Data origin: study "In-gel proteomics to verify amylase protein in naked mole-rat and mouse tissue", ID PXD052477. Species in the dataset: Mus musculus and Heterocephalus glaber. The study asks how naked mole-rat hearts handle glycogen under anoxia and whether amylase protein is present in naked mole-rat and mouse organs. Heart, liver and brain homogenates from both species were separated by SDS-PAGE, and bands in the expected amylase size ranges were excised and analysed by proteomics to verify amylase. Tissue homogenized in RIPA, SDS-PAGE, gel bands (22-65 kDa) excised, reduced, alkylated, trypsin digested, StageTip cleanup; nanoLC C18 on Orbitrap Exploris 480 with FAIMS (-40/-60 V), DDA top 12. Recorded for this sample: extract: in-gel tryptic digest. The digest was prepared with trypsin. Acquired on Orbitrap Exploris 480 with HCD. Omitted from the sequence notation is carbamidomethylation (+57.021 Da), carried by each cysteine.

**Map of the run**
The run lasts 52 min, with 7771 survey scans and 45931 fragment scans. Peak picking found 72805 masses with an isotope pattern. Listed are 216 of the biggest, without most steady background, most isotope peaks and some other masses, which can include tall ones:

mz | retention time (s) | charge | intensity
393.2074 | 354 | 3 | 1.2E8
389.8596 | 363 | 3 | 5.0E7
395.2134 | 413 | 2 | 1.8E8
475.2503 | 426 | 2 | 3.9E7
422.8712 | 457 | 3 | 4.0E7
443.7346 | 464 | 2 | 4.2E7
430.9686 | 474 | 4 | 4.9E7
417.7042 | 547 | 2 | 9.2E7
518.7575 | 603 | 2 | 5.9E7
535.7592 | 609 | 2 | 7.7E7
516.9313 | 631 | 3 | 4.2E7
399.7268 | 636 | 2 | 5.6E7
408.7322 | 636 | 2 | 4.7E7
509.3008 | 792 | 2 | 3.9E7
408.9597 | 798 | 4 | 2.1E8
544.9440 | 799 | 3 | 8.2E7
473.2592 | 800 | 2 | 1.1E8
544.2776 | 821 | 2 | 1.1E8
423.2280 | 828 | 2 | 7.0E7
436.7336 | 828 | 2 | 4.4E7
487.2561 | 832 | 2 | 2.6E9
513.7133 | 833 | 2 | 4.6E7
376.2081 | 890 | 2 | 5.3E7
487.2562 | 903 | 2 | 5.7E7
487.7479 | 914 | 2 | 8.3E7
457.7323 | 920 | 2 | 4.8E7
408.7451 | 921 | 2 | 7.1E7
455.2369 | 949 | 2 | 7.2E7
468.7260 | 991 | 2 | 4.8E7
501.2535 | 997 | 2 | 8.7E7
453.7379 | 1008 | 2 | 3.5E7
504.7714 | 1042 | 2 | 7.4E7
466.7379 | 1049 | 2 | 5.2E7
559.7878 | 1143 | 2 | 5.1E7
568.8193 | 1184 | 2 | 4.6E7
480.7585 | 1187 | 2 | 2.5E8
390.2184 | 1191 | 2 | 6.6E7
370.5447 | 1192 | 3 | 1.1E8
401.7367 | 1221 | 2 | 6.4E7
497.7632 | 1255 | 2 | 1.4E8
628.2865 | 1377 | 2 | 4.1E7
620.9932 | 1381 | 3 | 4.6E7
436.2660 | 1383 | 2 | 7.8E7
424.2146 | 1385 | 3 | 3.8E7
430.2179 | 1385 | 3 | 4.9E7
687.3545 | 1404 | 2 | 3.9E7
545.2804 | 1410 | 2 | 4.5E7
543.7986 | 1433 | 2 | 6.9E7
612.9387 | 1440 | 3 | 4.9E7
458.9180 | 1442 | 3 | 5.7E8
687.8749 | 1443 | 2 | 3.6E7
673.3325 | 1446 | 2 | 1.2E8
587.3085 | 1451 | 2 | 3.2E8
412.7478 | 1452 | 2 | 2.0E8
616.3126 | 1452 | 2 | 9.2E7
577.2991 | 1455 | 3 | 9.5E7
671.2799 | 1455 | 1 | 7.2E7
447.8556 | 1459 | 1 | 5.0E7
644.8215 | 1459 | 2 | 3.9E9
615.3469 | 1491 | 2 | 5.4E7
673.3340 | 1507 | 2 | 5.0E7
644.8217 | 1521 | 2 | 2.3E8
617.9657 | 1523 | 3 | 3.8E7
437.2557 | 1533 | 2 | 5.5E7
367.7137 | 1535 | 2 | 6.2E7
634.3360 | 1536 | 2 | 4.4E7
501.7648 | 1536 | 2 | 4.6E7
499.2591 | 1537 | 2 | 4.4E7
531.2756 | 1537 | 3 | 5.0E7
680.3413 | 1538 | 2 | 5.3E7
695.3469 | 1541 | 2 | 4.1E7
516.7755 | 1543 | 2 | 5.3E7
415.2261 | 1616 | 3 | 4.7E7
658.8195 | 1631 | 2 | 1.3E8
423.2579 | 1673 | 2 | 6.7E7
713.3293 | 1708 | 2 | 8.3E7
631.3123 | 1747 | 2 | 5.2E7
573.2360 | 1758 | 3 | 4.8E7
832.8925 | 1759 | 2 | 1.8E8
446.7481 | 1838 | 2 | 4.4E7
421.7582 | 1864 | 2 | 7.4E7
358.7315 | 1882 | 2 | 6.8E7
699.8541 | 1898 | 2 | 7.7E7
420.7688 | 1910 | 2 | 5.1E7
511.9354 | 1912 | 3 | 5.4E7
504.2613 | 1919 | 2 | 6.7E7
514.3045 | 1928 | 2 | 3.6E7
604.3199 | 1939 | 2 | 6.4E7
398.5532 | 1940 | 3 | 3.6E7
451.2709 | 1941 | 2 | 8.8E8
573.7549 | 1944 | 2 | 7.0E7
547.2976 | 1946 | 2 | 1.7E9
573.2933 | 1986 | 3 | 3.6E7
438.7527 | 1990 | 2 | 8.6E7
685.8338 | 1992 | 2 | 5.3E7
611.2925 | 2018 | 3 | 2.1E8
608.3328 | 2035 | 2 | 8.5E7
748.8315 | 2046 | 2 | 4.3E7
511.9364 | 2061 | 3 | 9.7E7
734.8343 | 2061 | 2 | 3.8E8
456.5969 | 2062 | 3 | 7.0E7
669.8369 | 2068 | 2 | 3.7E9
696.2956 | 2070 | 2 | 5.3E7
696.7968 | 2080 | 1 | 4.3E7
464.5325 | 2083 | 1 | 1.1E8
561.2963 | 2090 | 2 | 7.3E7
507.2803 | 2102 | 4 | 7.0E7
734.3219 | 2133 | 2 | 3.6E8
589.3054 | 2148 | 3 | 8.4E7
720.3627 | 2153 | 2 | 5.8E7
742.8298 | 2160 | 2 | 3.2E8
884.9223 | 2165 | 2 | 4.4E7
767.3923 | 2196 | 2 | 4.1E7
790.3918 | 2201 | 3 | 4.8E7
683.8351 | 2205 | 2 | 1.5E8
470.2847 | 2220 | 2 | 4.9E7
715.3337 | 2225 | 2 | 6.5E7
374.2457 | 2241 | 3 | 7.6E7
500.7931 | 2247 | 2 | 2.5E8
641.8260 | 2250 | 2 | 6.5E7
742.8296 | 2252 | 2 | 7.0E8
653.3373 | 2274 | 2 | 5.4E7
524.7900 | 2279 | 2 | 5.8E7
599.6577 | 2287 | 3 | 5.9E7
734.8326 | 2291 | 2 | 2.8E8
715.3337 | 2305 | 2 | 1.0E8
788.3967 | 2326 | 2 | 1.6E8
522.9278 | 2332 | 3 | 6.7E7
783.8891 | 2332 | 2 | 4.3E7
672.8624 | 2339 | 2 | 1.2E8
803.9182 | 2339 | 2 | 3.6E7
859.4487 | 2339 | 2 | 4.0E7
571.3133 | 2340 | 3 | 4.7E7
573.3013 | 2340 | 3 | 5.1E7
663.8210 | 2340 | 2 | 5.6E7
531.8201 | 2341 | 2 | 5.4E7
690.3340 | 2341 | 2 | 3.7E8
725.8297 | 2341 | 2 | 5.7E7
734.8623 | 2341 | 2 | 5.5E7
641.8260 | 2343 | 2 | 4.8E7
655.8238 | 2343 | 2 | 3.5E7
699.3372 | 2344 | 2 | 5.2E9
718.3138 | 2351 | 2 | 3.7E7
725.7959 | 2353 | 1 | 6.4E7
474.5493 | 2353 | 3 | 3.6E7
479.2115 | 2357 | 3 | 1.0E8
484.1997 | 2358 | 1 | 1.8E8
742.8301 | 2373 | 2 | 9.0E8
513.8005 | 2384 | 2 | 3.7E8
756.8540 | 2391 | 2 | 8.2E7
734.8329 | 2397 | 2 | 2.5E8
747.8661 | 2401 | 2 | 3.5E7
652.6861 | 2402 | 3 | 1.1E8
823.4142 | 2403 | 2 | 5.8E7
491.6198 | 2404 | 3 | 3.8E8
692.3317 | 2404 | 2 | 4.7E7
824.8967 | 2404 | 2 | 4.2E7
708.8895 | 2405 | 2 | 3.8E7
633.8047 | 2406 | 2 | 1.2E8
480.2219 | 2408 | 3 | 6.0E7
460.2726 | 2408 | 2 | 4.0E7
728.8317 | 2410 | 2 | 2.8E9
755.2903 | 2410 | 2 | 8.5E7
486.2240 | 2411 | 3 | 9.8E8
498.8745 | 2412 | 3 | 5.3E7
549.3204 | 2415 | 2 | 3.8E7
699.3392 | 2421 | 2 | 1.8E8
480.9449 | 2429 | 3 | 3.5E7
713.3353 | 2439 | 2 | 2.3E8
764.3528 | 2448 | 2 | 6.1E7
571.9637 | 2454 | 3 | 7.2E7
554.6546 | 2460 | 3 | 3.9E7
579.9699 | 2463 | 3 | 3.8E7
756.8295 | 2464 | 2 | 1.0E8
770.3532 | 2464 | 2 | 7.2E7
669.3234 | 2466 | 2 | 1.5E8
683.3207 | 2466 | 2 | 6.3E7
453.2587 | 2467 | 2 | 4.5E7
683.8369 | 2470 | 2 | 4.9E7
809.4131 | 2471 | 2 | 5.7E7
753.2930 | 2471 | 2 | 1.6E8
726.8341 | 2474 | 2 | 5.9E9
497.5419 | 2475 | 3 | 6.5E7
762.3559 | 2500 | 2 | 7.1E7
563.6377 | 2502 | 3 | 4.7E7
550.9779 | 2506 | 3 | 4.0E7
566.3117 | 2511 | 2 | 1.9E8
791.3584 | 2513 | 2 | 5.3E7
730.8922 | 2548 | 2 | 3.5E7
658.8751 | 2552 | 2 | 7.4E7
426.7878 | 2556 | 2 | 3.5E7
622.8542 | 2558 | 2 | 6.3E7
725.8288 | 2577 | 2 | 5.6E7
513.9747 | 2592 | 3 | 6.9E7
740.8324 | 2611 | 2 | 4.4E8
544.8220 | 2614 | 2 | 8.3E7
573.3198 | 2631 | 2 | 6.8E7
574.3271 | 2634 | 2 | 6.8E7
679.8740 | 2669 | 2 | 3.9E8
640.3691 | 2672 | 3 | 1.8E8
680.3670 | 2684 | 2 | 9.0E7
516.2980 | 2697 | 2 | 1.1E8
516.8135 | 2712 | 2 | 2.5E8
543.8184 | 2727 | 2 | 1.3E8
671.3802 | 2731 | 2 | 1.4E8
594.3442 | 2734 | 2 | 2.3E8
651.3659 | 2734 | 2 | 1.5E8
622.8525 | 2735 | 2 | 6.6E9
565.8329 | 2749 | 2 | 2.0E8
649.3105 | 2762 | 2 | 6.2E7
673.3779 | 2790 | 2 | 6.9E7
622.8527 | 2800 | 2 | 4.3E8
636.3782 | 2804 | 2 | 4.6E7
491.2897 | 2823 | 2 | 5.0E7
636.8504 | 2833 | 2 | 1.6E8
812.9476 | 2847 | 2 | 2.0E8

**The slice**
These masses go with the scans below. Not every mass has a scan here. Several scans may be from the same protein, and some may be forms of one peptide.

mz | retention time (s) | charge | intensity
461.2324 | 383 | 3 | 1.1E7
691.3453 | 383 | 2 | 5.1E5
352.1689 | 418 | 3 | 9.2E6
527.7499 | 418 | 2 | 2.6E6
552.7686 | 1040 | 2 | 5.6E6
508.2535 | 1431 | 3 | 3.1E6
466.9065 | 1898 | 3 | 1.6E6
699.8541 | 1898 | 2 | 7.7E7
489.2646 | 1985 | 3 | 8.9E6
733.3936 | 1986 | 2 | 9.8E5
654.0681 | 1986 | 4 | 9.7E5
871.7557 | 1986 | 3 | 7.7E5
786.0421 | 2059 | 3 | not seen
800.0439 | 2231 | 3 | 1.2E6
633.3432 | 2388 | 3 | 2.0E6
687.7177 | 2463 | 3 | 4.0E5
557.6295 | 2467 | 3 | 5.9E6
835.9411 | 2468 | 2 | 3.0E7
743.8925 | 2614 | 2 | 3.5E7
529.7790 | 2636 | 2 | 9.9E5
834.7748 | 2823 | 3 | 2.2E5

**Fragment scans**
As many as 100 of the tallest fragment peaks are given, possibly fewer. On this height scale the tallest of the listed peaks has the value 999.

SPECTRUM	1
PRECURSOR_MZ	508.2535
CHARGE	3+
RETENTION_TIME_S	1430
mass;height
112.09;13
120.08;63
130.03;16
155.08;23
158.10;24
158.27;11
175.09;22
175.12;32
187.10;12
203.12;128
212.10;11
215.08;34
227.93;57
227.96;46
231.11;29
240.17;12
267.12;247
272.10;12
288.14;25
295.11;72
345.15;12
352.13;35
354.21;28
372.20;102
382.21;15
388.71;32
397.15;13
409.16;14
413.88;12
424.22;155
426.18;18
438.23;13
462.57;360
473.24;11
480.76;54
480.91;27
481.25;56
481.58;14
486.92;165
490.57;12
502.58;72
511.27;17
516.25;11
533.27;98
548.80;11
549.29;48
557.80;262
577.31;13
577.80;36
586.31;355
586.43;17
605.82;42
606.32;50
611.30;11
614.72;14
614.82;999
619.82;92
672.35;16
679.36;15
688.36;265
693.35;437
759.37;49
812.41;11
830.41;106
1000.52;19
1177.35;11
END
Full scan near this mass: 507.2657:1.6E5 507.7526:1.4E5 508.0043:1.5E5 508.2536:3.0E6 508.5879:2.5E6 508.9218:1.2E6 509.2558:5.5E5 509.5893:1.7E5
Marked peaks: y1 +R at 175.12, y5 at 533.27, y7^2+ +SR at 388.71, y8^2+ +A at 424.22, y9^2+ +I at 480.76, y11^2+ +PG at 557.80, y12^2+ +G at 586.31, y13^2+ +G at 614.82, y14^2+ +F at 688.36, b2 +M(ox)F at 295.11, b3 +G at 352.13, b4 +G at 409.16, y5-17 at 516.25, y6-17 at 672.35, y7-17 at 759.37, y8-17 at 830.41, y10-17 at 1000.52, y11-18^2+ at 548.80, y11-17^2+ at 549.29, y12-18^2+ at 577.31, y12-17^2+ at 577.80, y13-18^2+ at 605.82, y14-18^2+ at 679.36, b2-64 at 231.11, b3-64 at 288.14, a2 at 267.12, prec-64^3+ at 486.92, prec-17^3+ at 502.58, int(GP) at 155.08, int(GGP) at 212.10, imm R-17 at 112.09, imm F at 120.08, y13-18^2+ isotope at 606.32
Peptide call: M(ox)FGGPGIASRPSSSR
Assignment confidence: very strong

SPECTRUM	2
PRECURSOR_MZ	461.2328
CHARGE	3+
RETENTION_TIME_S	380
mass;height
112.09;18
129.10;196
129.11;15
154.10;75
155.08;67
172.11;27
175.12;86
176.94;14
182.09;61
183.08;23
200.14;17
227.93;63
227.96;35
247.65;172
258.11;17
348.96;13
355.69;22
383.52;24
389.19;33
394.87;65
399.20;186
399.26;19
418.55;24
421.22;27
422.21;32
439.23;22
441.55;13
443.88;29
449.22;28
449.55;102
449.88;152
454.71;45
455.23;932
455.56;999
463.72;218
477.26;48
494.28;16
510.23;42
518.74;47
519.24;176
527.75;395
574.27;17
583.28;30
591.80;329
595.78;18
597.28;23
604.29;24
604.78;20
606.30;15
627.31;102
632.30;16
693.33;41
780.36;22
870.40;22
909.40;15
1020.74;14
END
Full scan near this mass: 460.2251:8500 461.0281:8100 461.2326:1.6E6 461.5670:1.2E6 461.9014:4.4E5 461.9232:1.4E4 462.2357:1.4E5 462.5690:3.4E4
Marked peaks: y1 +R at 175.12, y3 +YR at 494.28, y3^2+ at 247.65, y5^2+ +SE at 355.69, y6^2+ +S at 399.20, y7^2+ +E at 463.72, y8^2+ +Q at 527.75, y9^2+ +K at 591.80, y9^3+ at 394.87, y10^2+ +A at 627.31, y10^3+ at 418.55, b10^2+ at 604.29, y3-17 at 477.26, y4-17 at 606.30, y5-17 at 693.33, y6-17 at 780.36, y7-17 at 909.40, y7-18^2+ at 454.71, y8-18^2+ at 518.74, y8-17^2+ at 519.24, y9-17^2+ at 583.28, b2-18 at 182.09, b2-17 at 183.08, b4-17 at 439.23, b8-18 at 870.40, b10-17^2+ at 595.78, a2 at 172.11, prec-18^3+ at 455.23, prec-17^3+ at 455.56, int(AK) at 200.14, int(QE) at 258.11, imm R-17 at 112.09, imm R at 129.11
Peptide call: QAKQESSEYRR
Assignment confidence: very strong

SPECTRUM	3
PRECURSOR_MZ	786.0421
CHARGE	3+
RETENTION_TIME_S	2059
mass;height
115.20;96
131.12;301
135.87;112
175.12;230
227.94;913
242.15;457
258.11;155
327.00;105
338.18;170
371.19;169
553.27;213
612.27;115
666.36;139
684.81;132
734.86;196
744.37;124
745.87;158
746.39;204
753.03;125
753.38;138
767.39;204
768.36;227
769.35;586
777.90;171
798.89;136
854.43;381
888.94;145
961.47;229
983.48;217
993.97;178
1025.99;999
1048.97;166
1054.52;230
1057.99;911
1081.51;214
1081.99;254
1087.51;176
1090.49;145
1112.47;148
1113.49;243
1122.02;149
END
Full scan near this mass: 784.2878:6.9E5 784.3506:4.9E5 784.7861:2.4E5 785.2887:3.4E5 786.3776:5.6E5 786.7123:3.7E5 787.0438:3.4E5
Marked peaks: y1 +R at 175.12, y2 +Y at 338.18, y4 +QS at 553.27, y5 +L at 666.36, y7 +ST at 854.43, y8 +E at 983.48, y9 +A at 1054.52, y12^2+ +REE at 734.86, y13^2+ +Q at 798.89, y17^2+ at 1057.99, y18^2+ +Q at 1122.02, b2 +LQ at 242.15, b3 +E at 371.19, y17-64^2+ at 1025.99, y17-18^2+ at 1048.97, y18-17^2+ at 1113.49, int(QE) at 258.11
Peptide call: LQEEM(ox)LQREEAESTLQSYR
Assignment confidence: very strong

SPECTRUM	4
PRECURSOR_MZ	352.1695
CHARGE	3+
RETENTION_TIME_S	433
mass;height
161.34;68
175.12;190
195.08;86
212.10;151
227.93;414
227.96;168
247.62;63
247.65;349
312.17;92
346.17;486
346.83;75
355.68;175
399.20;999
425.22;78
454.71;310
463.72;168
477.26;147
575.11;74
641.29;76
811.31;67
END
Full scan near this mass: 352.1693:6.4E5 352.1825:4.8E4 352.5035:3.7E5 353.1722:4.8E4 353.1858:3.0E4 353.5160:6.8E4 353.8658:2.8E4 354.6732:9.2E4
Against scan 2, this peptide measures about 327.19 Da lighter. Recurring here: scan 2's y1, y3^2+, y5^2+, y6^2+ and y7^2+.
Marked peaks: y1 +R at 175.12, y3^2+ +YR at 247.65, y4^2+ +E at 312.17, y5^2+ +S at 355.68, y6^2+ +S at 399.20, y7^2+ +E at 463.72, y3-17 at 477.26, y7-18^2+ at 454.71, prec-18^3+ at 346.17
Peptide call: QESSEYRR
Assignment confidence: very strong

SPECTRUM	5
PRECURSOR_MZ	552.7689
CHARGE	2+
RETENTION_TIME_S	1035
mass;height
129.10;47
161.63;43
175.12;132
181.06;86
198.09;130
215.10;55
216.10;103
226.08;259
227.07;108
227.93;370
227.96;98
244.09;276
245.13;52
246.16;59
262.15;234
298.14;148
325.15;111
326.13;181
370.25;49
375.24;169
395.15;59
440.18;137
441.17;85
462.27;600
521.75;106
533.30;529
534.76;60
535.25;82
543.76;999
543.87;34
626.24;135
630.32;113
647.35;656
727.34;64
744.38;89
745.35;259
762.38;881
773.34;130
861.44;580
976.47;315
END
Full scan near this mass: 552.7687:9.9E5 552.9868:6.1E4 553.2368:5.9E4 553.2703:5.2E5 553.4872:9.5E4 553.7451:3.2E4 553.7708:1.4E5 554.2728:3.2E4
Marked peaks: y1 +R at 175.12, y2 +S at 262.15, y3 +L at 375.24, y4 +S at 462.27, y5 +A at 533.30, y6 +N at 647.35, y7 +D at 762.38, y8 +V at 861.44, y9 +D at 976.47, b2 +QD at 244.09, y2-17 at 245.13, y6-17 at 630.32, y7-17 at 745.35, b2-18 at 226.08, b2-17 at 227.07, b3-18 at 325.15, b3-17 at 326.13, b4-18 at 440.18, b4-17 at 441.17, b6-17 at 626.24, a2 at 216.10, prec-18^2+ at 543.76, int(DV) at 215.10
Peptide call: QDVDNASLSR
Assignment confidence: very strong

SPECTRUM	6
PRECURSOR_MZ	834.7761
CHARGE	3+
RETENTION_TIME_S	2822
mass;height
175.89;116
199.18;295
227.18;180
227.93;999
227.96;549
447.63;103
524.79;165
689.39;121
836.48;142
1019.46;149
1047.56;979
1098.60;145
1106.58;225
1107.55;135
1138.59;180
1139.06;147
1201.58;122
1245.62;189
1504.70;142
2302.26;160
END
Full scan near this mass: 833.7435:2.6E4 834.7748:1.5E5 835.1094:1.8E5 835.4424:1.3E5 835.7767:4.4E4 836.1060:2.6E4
Marked peaks: y6 at 689.39, y9 +PNF at 1047.56, y20^2+ at 1138.59, b2 +LL at 227.18, b10 at 1098.60, b11 +M(ox) at 1245.62, y20-64^2+ at 1106.58, a2 at 199.18
Peptide call: LLEGEESRIAM(ox)PLPNFSSLNLR
Assignment confidence: weak

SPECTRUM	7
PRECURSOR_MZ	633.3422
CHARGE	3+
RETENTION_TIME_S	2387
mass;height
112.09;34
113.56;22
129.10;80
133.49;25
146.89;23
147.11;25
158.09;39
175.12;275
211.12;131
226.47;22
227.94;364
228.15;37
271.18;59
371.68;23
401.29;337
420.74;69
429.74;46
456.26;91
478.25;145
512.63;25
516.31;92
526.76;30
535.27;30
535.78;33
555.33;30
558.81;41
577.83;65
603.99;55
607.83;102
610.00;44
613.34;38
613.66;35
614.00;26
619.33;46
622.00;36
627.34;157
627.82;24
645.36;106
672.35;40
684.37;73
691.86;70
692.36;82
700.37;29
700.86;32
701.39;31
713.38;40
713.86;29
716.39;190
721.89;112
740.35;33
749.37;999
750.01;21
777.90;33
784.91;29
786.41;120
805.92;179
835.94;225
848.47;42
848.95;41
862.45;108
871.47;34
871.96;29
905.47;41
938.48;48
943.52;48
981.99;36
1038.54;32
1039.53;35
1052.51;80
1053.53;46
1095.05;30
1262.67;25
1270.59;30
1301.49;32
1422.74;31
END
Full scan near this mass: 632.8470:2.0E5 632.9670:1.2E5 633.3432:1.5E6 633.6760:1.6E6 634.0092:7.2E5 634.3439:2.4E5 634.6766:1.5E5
Marked peaks: y1 +R at 175.12, y3 +IL at 401.29, y4 +D at 516.31, y5 +E at 645.36, y6 +A at 716.39, y8 +NL at 943.52, y10^2+ +RD at 607.83, y11^2+ +E at 672.35, y12^2+ +V at 721.89, y13^2+ +E at 786.41, y14^2+ +V at 835.94, b2 +AR at 228.15, b4 +VE at 456.26, b5 +V at 555.33, b6 +E at 684.37, b7^2+ +R at 420.74, b8^2+ +D at 478.25, b9^2+ +N at 535.27, b11^2+ +LA at 627.34, b12^2+ +E at 691.86, b13^2+ +D at 749.37, b14^2+ +I at 805.92, b15^2+ +L at 862.45, y1-17 at 158.09, y2-17 at 271.18, y12-17^2+ at 713.38, y13-17^2+ at 777.90, y15-17^2+ at 905.47, b2-17 at 211.12, b8-17 at 938.48, b9-17 at 1052.51, b9-17^2+ at 526.76, b13-18^2+ at 740.35, imm R-17 at 112.09
Peptide call: ARVEVERDNLAEDILR
Assignment confidence: very strong

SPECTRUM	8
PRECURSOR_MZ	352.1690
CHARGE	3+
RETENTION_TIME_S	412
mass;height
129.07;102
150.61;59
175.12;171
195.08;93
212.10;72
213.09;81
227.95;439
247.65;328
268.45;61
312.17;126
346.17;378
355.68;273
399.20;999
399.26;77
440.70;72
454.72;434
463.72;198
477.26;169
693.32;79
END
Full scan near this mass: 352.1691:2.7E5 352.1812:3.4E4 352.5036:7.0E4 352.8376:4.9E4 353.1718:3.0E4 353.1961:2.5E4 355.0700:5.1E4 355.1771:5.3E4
The same precursor as scan 4 and at about the same time. Shared peaks include scan 4's y1, y3^2+, y4^2+, y5^2+, y6^2+ and y7^2+.
Marked peaks: y1 +R at 175.12, y3^2+ +YR at 247.65, y4^2+ +E at 312.17, y5^2+ +S at 355.68, y6^2+ +S at 399.20, y7^2+ +E at 463.72, b7^2+ at 440.70, y3-17 at 477.26, y7-18^2+ at 454.72, prec-18^3+ at 346.17
Peptide call: QESSEYRR
Assignment confidence: very strong

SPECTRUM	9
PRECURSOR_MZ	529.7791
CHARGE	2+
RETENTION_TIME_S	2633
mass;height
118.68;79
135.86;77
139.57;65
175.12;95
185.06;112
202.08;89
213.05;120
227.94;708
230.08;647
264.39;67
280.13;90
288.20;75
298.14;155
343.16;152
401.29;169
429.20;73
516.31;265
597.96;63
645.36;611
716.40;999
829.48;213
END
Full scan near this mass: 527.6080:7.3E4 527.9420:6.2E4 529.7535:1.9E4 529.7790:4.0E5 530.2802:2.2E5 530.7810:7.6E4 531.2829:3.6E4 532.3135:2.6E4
Compared with scan 7, this peptide measures about 839.46 Da lighter. Recurring here: scan 7's y1, y3, y4, y5 and y6.
Marked peaks: y1 +R at 175.12, y2 +L at 288.20, y3 +I at 401.29, y4 +D at 516.31, y5 +E at 645.36, y6 +A at 716.40, y7 +L at 829.48, b2 +DN at 230.08, b3 +L at 343.16, b2-17 at 213.05, a2 at 202.08, int(LAED) at 429.20
Peptide call: DNLAEDILR
Assignment confidence: very strong

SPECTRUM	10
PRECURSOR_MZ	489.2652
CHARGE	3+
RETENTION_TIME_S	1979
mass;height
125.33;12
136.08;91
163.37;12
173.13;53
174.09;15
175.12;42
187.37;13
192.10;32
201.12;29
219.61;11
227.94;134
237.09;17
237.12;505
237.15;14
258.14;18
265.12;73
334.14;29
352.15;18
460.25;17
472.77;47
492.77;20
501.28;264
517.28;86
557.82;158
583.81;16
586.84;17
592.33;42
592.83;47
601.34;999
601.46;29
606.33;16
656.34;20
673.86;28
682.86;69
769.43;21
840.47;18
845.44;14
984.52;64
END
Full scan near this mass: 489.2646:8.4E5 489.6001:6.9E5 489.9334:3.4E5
Marked peaks: y1 +R at 175.12, y5 at 517.28, y9^2+ at 472.77, y10^2+ +G at 501.28, y11^2+ +L at 557.82, y12^2+ +S at 601.34, y13^2+ +Y at 682.86, b2 +TY at 265.12, b3 +S at 352.15, y6-17 at 656.34, y7-17 at 769.43, y8-17 at 840.47, y10-17 at 984.52, y10-17^2+ at 492.77, y12-18^2+ at 592.33, y12-17^2+ at 592.83, y13-18^2+ at 673.86, b3-18 at 334.14, a2 at 237.12, int(SL-28) at 173.13, int(SL) at 201.12, int(SLG) at 258.14, imm Y at 136.08
Peptide call: TYSLGSALRPSASR
Assignment confidence: very strong

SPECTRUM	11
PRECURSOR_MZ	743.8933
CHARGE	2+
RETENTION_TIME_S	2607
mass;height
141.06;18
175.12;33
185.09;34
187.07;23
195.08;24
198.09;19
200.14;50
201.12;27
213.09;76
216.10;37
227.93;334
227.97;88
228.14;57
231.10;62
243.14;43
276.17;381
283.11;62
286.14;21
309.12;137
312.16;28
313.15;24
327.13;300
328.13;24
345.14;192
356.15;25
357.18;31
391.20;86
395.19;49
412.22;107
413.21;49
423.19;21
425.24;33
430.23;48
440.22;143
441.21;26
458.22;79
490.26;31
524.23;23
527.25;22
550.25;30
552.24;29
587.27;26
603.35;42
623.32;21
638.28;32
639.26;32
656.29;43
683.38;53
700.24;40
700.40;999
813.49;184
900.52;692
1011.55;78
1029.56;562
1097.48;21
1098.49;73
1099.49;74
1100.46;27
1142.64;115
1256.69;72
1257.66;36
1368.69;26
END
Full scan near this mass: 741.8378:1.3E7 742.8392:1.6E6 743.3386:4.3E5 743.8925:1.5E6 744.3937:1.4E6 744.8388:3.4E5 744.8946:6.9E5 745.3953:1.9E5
Marked peaks: y1 +R at 175.12, y2 +T at 276.17, y3 +D at 391.20, y4 +V at 490.26, y5 +L at 603.35, y6 +P at 700.40, y7 +L at 813.49, y8 +S at 900.52, y9 +E at 1029.56, y10 +L at 1142.64, y11 +N at 1256.69, b2 +ET at 231.10, b3 +N at 345.14, b4 +L at 458.22, b5 +E at 587.27, y6-17 at 683.38, y9-18 at 1011.55, b2-18 at 213.09, b3-18 at 327.13, b4-18 at 440.22, b4-17 at 441.21, b6-18 at 656.29, a4 at 430.23, int(TN-18) at 198.09, int(NL-28) at 200.14, int(SL) at 201.12, int(TN) at 216.10, int(NL) at 228.14, int(LE) at 243.14, int(NLE) at 357.18, int(PLVD) at 425.24
Peptide call: ETNLESLPLVDTR
Assignment confidence: very strong

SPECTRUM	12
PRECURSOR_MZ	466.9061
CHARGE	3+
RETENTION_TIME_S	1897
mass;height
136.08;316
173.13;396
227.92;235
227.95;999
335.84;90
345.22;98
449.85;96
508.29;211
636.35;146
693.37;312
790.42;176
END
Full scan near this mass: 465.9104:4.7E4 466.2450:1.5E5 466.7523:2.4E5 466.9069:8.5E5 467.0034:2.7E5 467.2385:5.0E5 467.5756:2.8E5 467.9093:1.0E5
Marked peaks: y3 +VAR at 345.22, y4 +Y at 508.29, y6 +GA at 636.35, y7 +G at 693.37, y8 +P at 790.42, a2 at 173.13, imm Y at 136.08
Peptide call: SLYASSPGGAYVAR
Assignment confidence: strong

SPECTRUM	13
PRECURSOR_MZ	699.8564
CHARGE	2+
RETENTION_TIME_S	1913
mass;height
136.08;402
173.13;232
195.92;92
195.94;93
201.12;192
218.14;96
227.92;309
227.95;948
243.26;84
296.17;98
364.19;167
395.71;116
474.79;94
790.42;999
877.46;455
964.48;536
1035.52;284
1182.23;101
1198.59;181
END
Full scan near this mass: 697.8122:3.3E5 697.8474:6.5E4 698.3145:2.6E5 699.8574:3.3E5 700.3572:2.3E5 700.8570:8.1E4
Marked peaks: y8 at 790.42, y8^2+ at 395.71, y9 +S at 877.46, y10 +S at 964.48, y11 +A at 1035.52, y12 +Y at 1198.59, b2 +SL at 201.12, b3 +Y at 364.19, a2 at 173.13, imm Y at 136.08
Peptide call: SLYASSPGGAYVAR
Assignment confidence: strong

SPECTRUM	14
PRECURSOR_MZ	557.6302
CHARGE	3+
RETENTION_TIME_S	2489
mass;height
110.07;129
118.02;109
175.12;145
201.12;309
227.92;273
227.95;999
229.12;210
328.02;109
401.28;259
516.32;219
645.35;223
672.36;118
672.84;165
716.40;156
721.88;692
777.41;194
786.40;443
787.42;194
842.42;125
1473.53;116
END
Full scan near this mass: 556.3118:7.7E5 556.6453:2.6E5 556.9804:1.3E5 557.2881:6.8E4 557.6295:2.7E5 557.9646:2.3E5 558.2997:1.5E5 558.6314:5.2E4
Relative to scan 7, the neutral mass is about 227.14 Da lighter. Shared peaks include that scan's y1, y3, y4, y5, y6, y11^2+, y12^2+ and y13^2+. Moved by the same mass: that scan's b4 to 229.12 (b2 here).
Marked peaks: y1 +R at 175.12, y3 +IL at 401.28, y4 +D at 516.32, y5 +E at 645.35, y6 +A at 716.40, y11^2+ at 672.36, y12^2+ +V at 721.88, y13^2+ +E at 786.40, b2 +VE at 229.12, b7 at 842.42, y13-18^2+ at 777.41, a2 at 201.12
Peptide call: VEVERDNLAEDILR
Assignment confidence: very strong

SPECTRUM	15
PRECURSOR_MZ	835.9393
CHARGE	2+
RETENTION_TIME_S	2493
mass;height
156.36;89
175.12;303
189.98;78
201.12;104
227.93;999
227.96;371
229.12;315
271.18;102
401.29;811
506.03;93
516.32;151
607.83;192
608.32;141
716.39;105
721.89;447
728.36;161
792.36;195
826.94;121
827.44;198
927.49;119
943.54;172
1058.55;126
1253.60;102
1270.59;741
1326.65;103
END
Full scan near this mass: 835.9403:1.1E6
Same neutral mass as scan 14, in a different charge state and at about the same time. Recurring here: that scan's b2, y1, y3, y4, y6 and y12^2+.
Marked peaks: y1 +R at 175.12, y3 +IL at 401.29, y4 +D at 516.32, y6 +AE at 716.39, y9 +DNL at 1058.55, y10^2+ +R at 607.83, y12^2+ +VE at 721.89, b2 +VE at 229.12, b6 at 728.36, b11 at 1270.59, y2-17 at 271.18, a2 at 201.12, prec-18^2+ at 826.94, prec-17^2+ at 827.44
Peptide call: VEVERDNLAEDILR
Assignment confidence: very strong

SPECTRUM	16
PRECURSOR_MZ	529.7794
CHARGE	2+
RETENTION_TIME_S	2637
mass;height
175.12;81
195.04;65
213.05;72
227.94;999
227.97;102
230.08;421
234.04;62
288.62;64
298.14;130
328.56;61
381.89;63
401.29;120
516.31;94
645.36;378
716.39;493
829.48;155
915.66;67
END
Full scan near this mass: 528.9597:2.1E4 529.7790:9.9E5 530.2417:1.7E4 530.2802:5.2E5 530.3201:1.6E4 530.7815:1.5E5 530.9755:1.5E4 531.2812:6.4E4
Same precursor as scan 9 and at about the same time. Recurring here: scan 9's b2, y1, y3, y4, y5, y6 and y7.
Marked peaks: y1 +R at 175.12, y3 +IL at 401.29, y4 +D at 516.31, y5 +E at 645.36, y6 +A at 716.39, y7 +L at 829.48, b2 +DN at 230.08, b2-17 at 213.05
Peptide call: DNLAEDILR
Assignment confidence: very strong

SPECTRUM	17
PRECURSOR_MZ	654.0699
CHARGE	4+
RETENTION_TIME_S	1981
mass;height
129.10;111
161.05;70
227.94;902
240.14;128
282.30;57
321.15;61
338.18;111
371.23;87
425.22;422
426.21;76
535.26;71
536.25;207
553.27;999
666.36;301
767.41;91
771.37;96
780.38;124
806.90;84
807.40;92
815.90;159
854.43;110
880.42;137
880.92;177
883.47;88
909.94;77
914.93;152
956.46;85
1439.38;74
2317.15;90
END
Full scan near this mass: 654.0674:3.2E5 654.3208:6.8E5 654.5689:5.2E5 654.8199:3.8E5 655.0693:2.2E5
Relative to scan 3, this peptide measures about 257.15 Da heavier. Shared peaks include that scan's y2, y4, y5 and y7.
Marked peaks: y2 +YR at 338.18, y3 +S at 425.22, y4 +Q at 553.27, y5 +L at 666.36, y6 +T at 767.41, y7 +S at 854.43, b3 +EKL at 371.23, b12^2+ at 780.38, b13^2+ +A at 815.90, b14^2+ +E at 880.42, y2-17 at 321.15, y4-18 at 535.26, y4-17 at 536.25, b2-18 at 240.14, b12-18^2+ at 771.37, b15-18^2+ at 914.93, b14^2+ isotope at 880.92
Peptide call: EKLQEEM(ox)LQREEAESTLQSYR
Assignment confidence: strong

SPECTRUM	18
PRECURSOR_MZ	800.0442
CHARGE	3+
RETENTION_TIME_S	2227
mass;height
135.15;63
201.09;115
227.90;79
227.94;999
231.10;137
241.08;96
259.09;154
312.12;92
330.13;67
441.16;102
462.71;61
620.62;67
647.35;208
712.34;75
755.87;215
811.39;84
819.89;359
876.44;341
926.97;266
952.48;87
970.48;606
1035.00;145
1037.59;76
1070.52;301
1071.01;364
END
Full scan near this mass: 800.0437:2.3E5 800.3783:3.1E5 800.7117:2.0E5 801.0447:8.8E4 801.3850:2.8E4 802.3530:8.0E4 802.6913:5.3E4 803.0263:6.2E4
Marked peaks: y6 at 647.35, y13^2+ at 755.87, y14^2+ +Q at 819.89, y15^2+ +L at 876.44, y16^2+ +T at 926.97, y17^2+ +S at 970.48, y18^2+ +E at 1035.00, y19^2+ +A at 1070.52, b2 +EE at 259.09, b3 +A at 330.13, y14-17^2+ at 811.39, b2-18 at 241.08, b3-18 at 312.12, b4-18 at 441.16, a2 at 231.10, int(EA) at 201.09
Peptide call: EEAESTLQSYRQDVDNASLSR
Assignment confidence: strong

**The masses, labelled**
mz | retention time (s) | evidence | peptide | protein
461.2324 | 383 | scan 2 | QAKQESSEYRR | Vim
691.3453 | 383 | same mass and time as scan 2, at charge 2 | QAKQESSEYRR | Vim
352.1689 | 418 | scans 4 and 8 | QESSEYRR | Vim
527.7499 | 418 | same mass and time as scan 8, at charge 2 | QESSEYRR | Vim
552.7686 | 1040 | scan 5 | QDVDNASLSR | Vim
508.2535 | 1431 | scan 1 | M(ox)FGGPGIASRPSSSR | Vim
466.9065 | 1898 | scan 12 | SLYASSPGGAYVAR | Vim
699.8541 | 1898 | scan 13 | SLYASSPGGAYVAR | Vim
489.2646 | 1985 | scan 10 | TYSLGSALRPSASR | Vim
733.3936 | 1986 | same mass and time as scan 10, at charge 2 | TYSLGSALRPSASR | Vim
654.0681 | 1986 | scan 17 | EKLQEEM(ox)LQREEAESTLQSYR | Vim
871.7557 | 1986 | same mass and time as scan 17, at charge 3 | EKLQEEM(ox)LQREEAESTLQSYR | Vim
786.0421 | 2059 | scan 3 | LQEEM(ox)LQREEAESTLQSYR | Vim
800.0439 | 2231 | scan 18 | EEAESTLQSYRQDVDNASLSR | Vim
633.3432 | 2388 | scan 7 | ARVEVERDNLAEDILR | Vim
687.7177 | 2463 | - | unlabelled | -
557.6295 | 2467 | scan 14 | VEVERDNLAEDILR | Vim
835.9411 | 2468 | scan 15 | VEVERDNLAEDILR | Vim
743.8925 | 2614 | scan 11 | ETNLESLPLVDTR | Vim
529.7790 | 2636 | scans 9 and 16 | DNLAEDILR | Vim
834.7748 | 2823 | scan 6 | LLEGEESRIAM(ox)PLPNFSSLNLR (uncertain) | Vim, if the peptide is right

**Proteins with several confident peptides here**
- Scans 1, 2, 3, 4, 5, 7, 8, 9, 10, 11, 12, 13, 14, 15, 16, 17 and 18: 13 peptides of Vimentin (Vim, E3VX82, Heterocephalus glaber). These scans cover residues 14-28, 37-64, 169-184, 187-217, 311-321 and 425-437 of its 466 residues. Scan 6 may belong here too.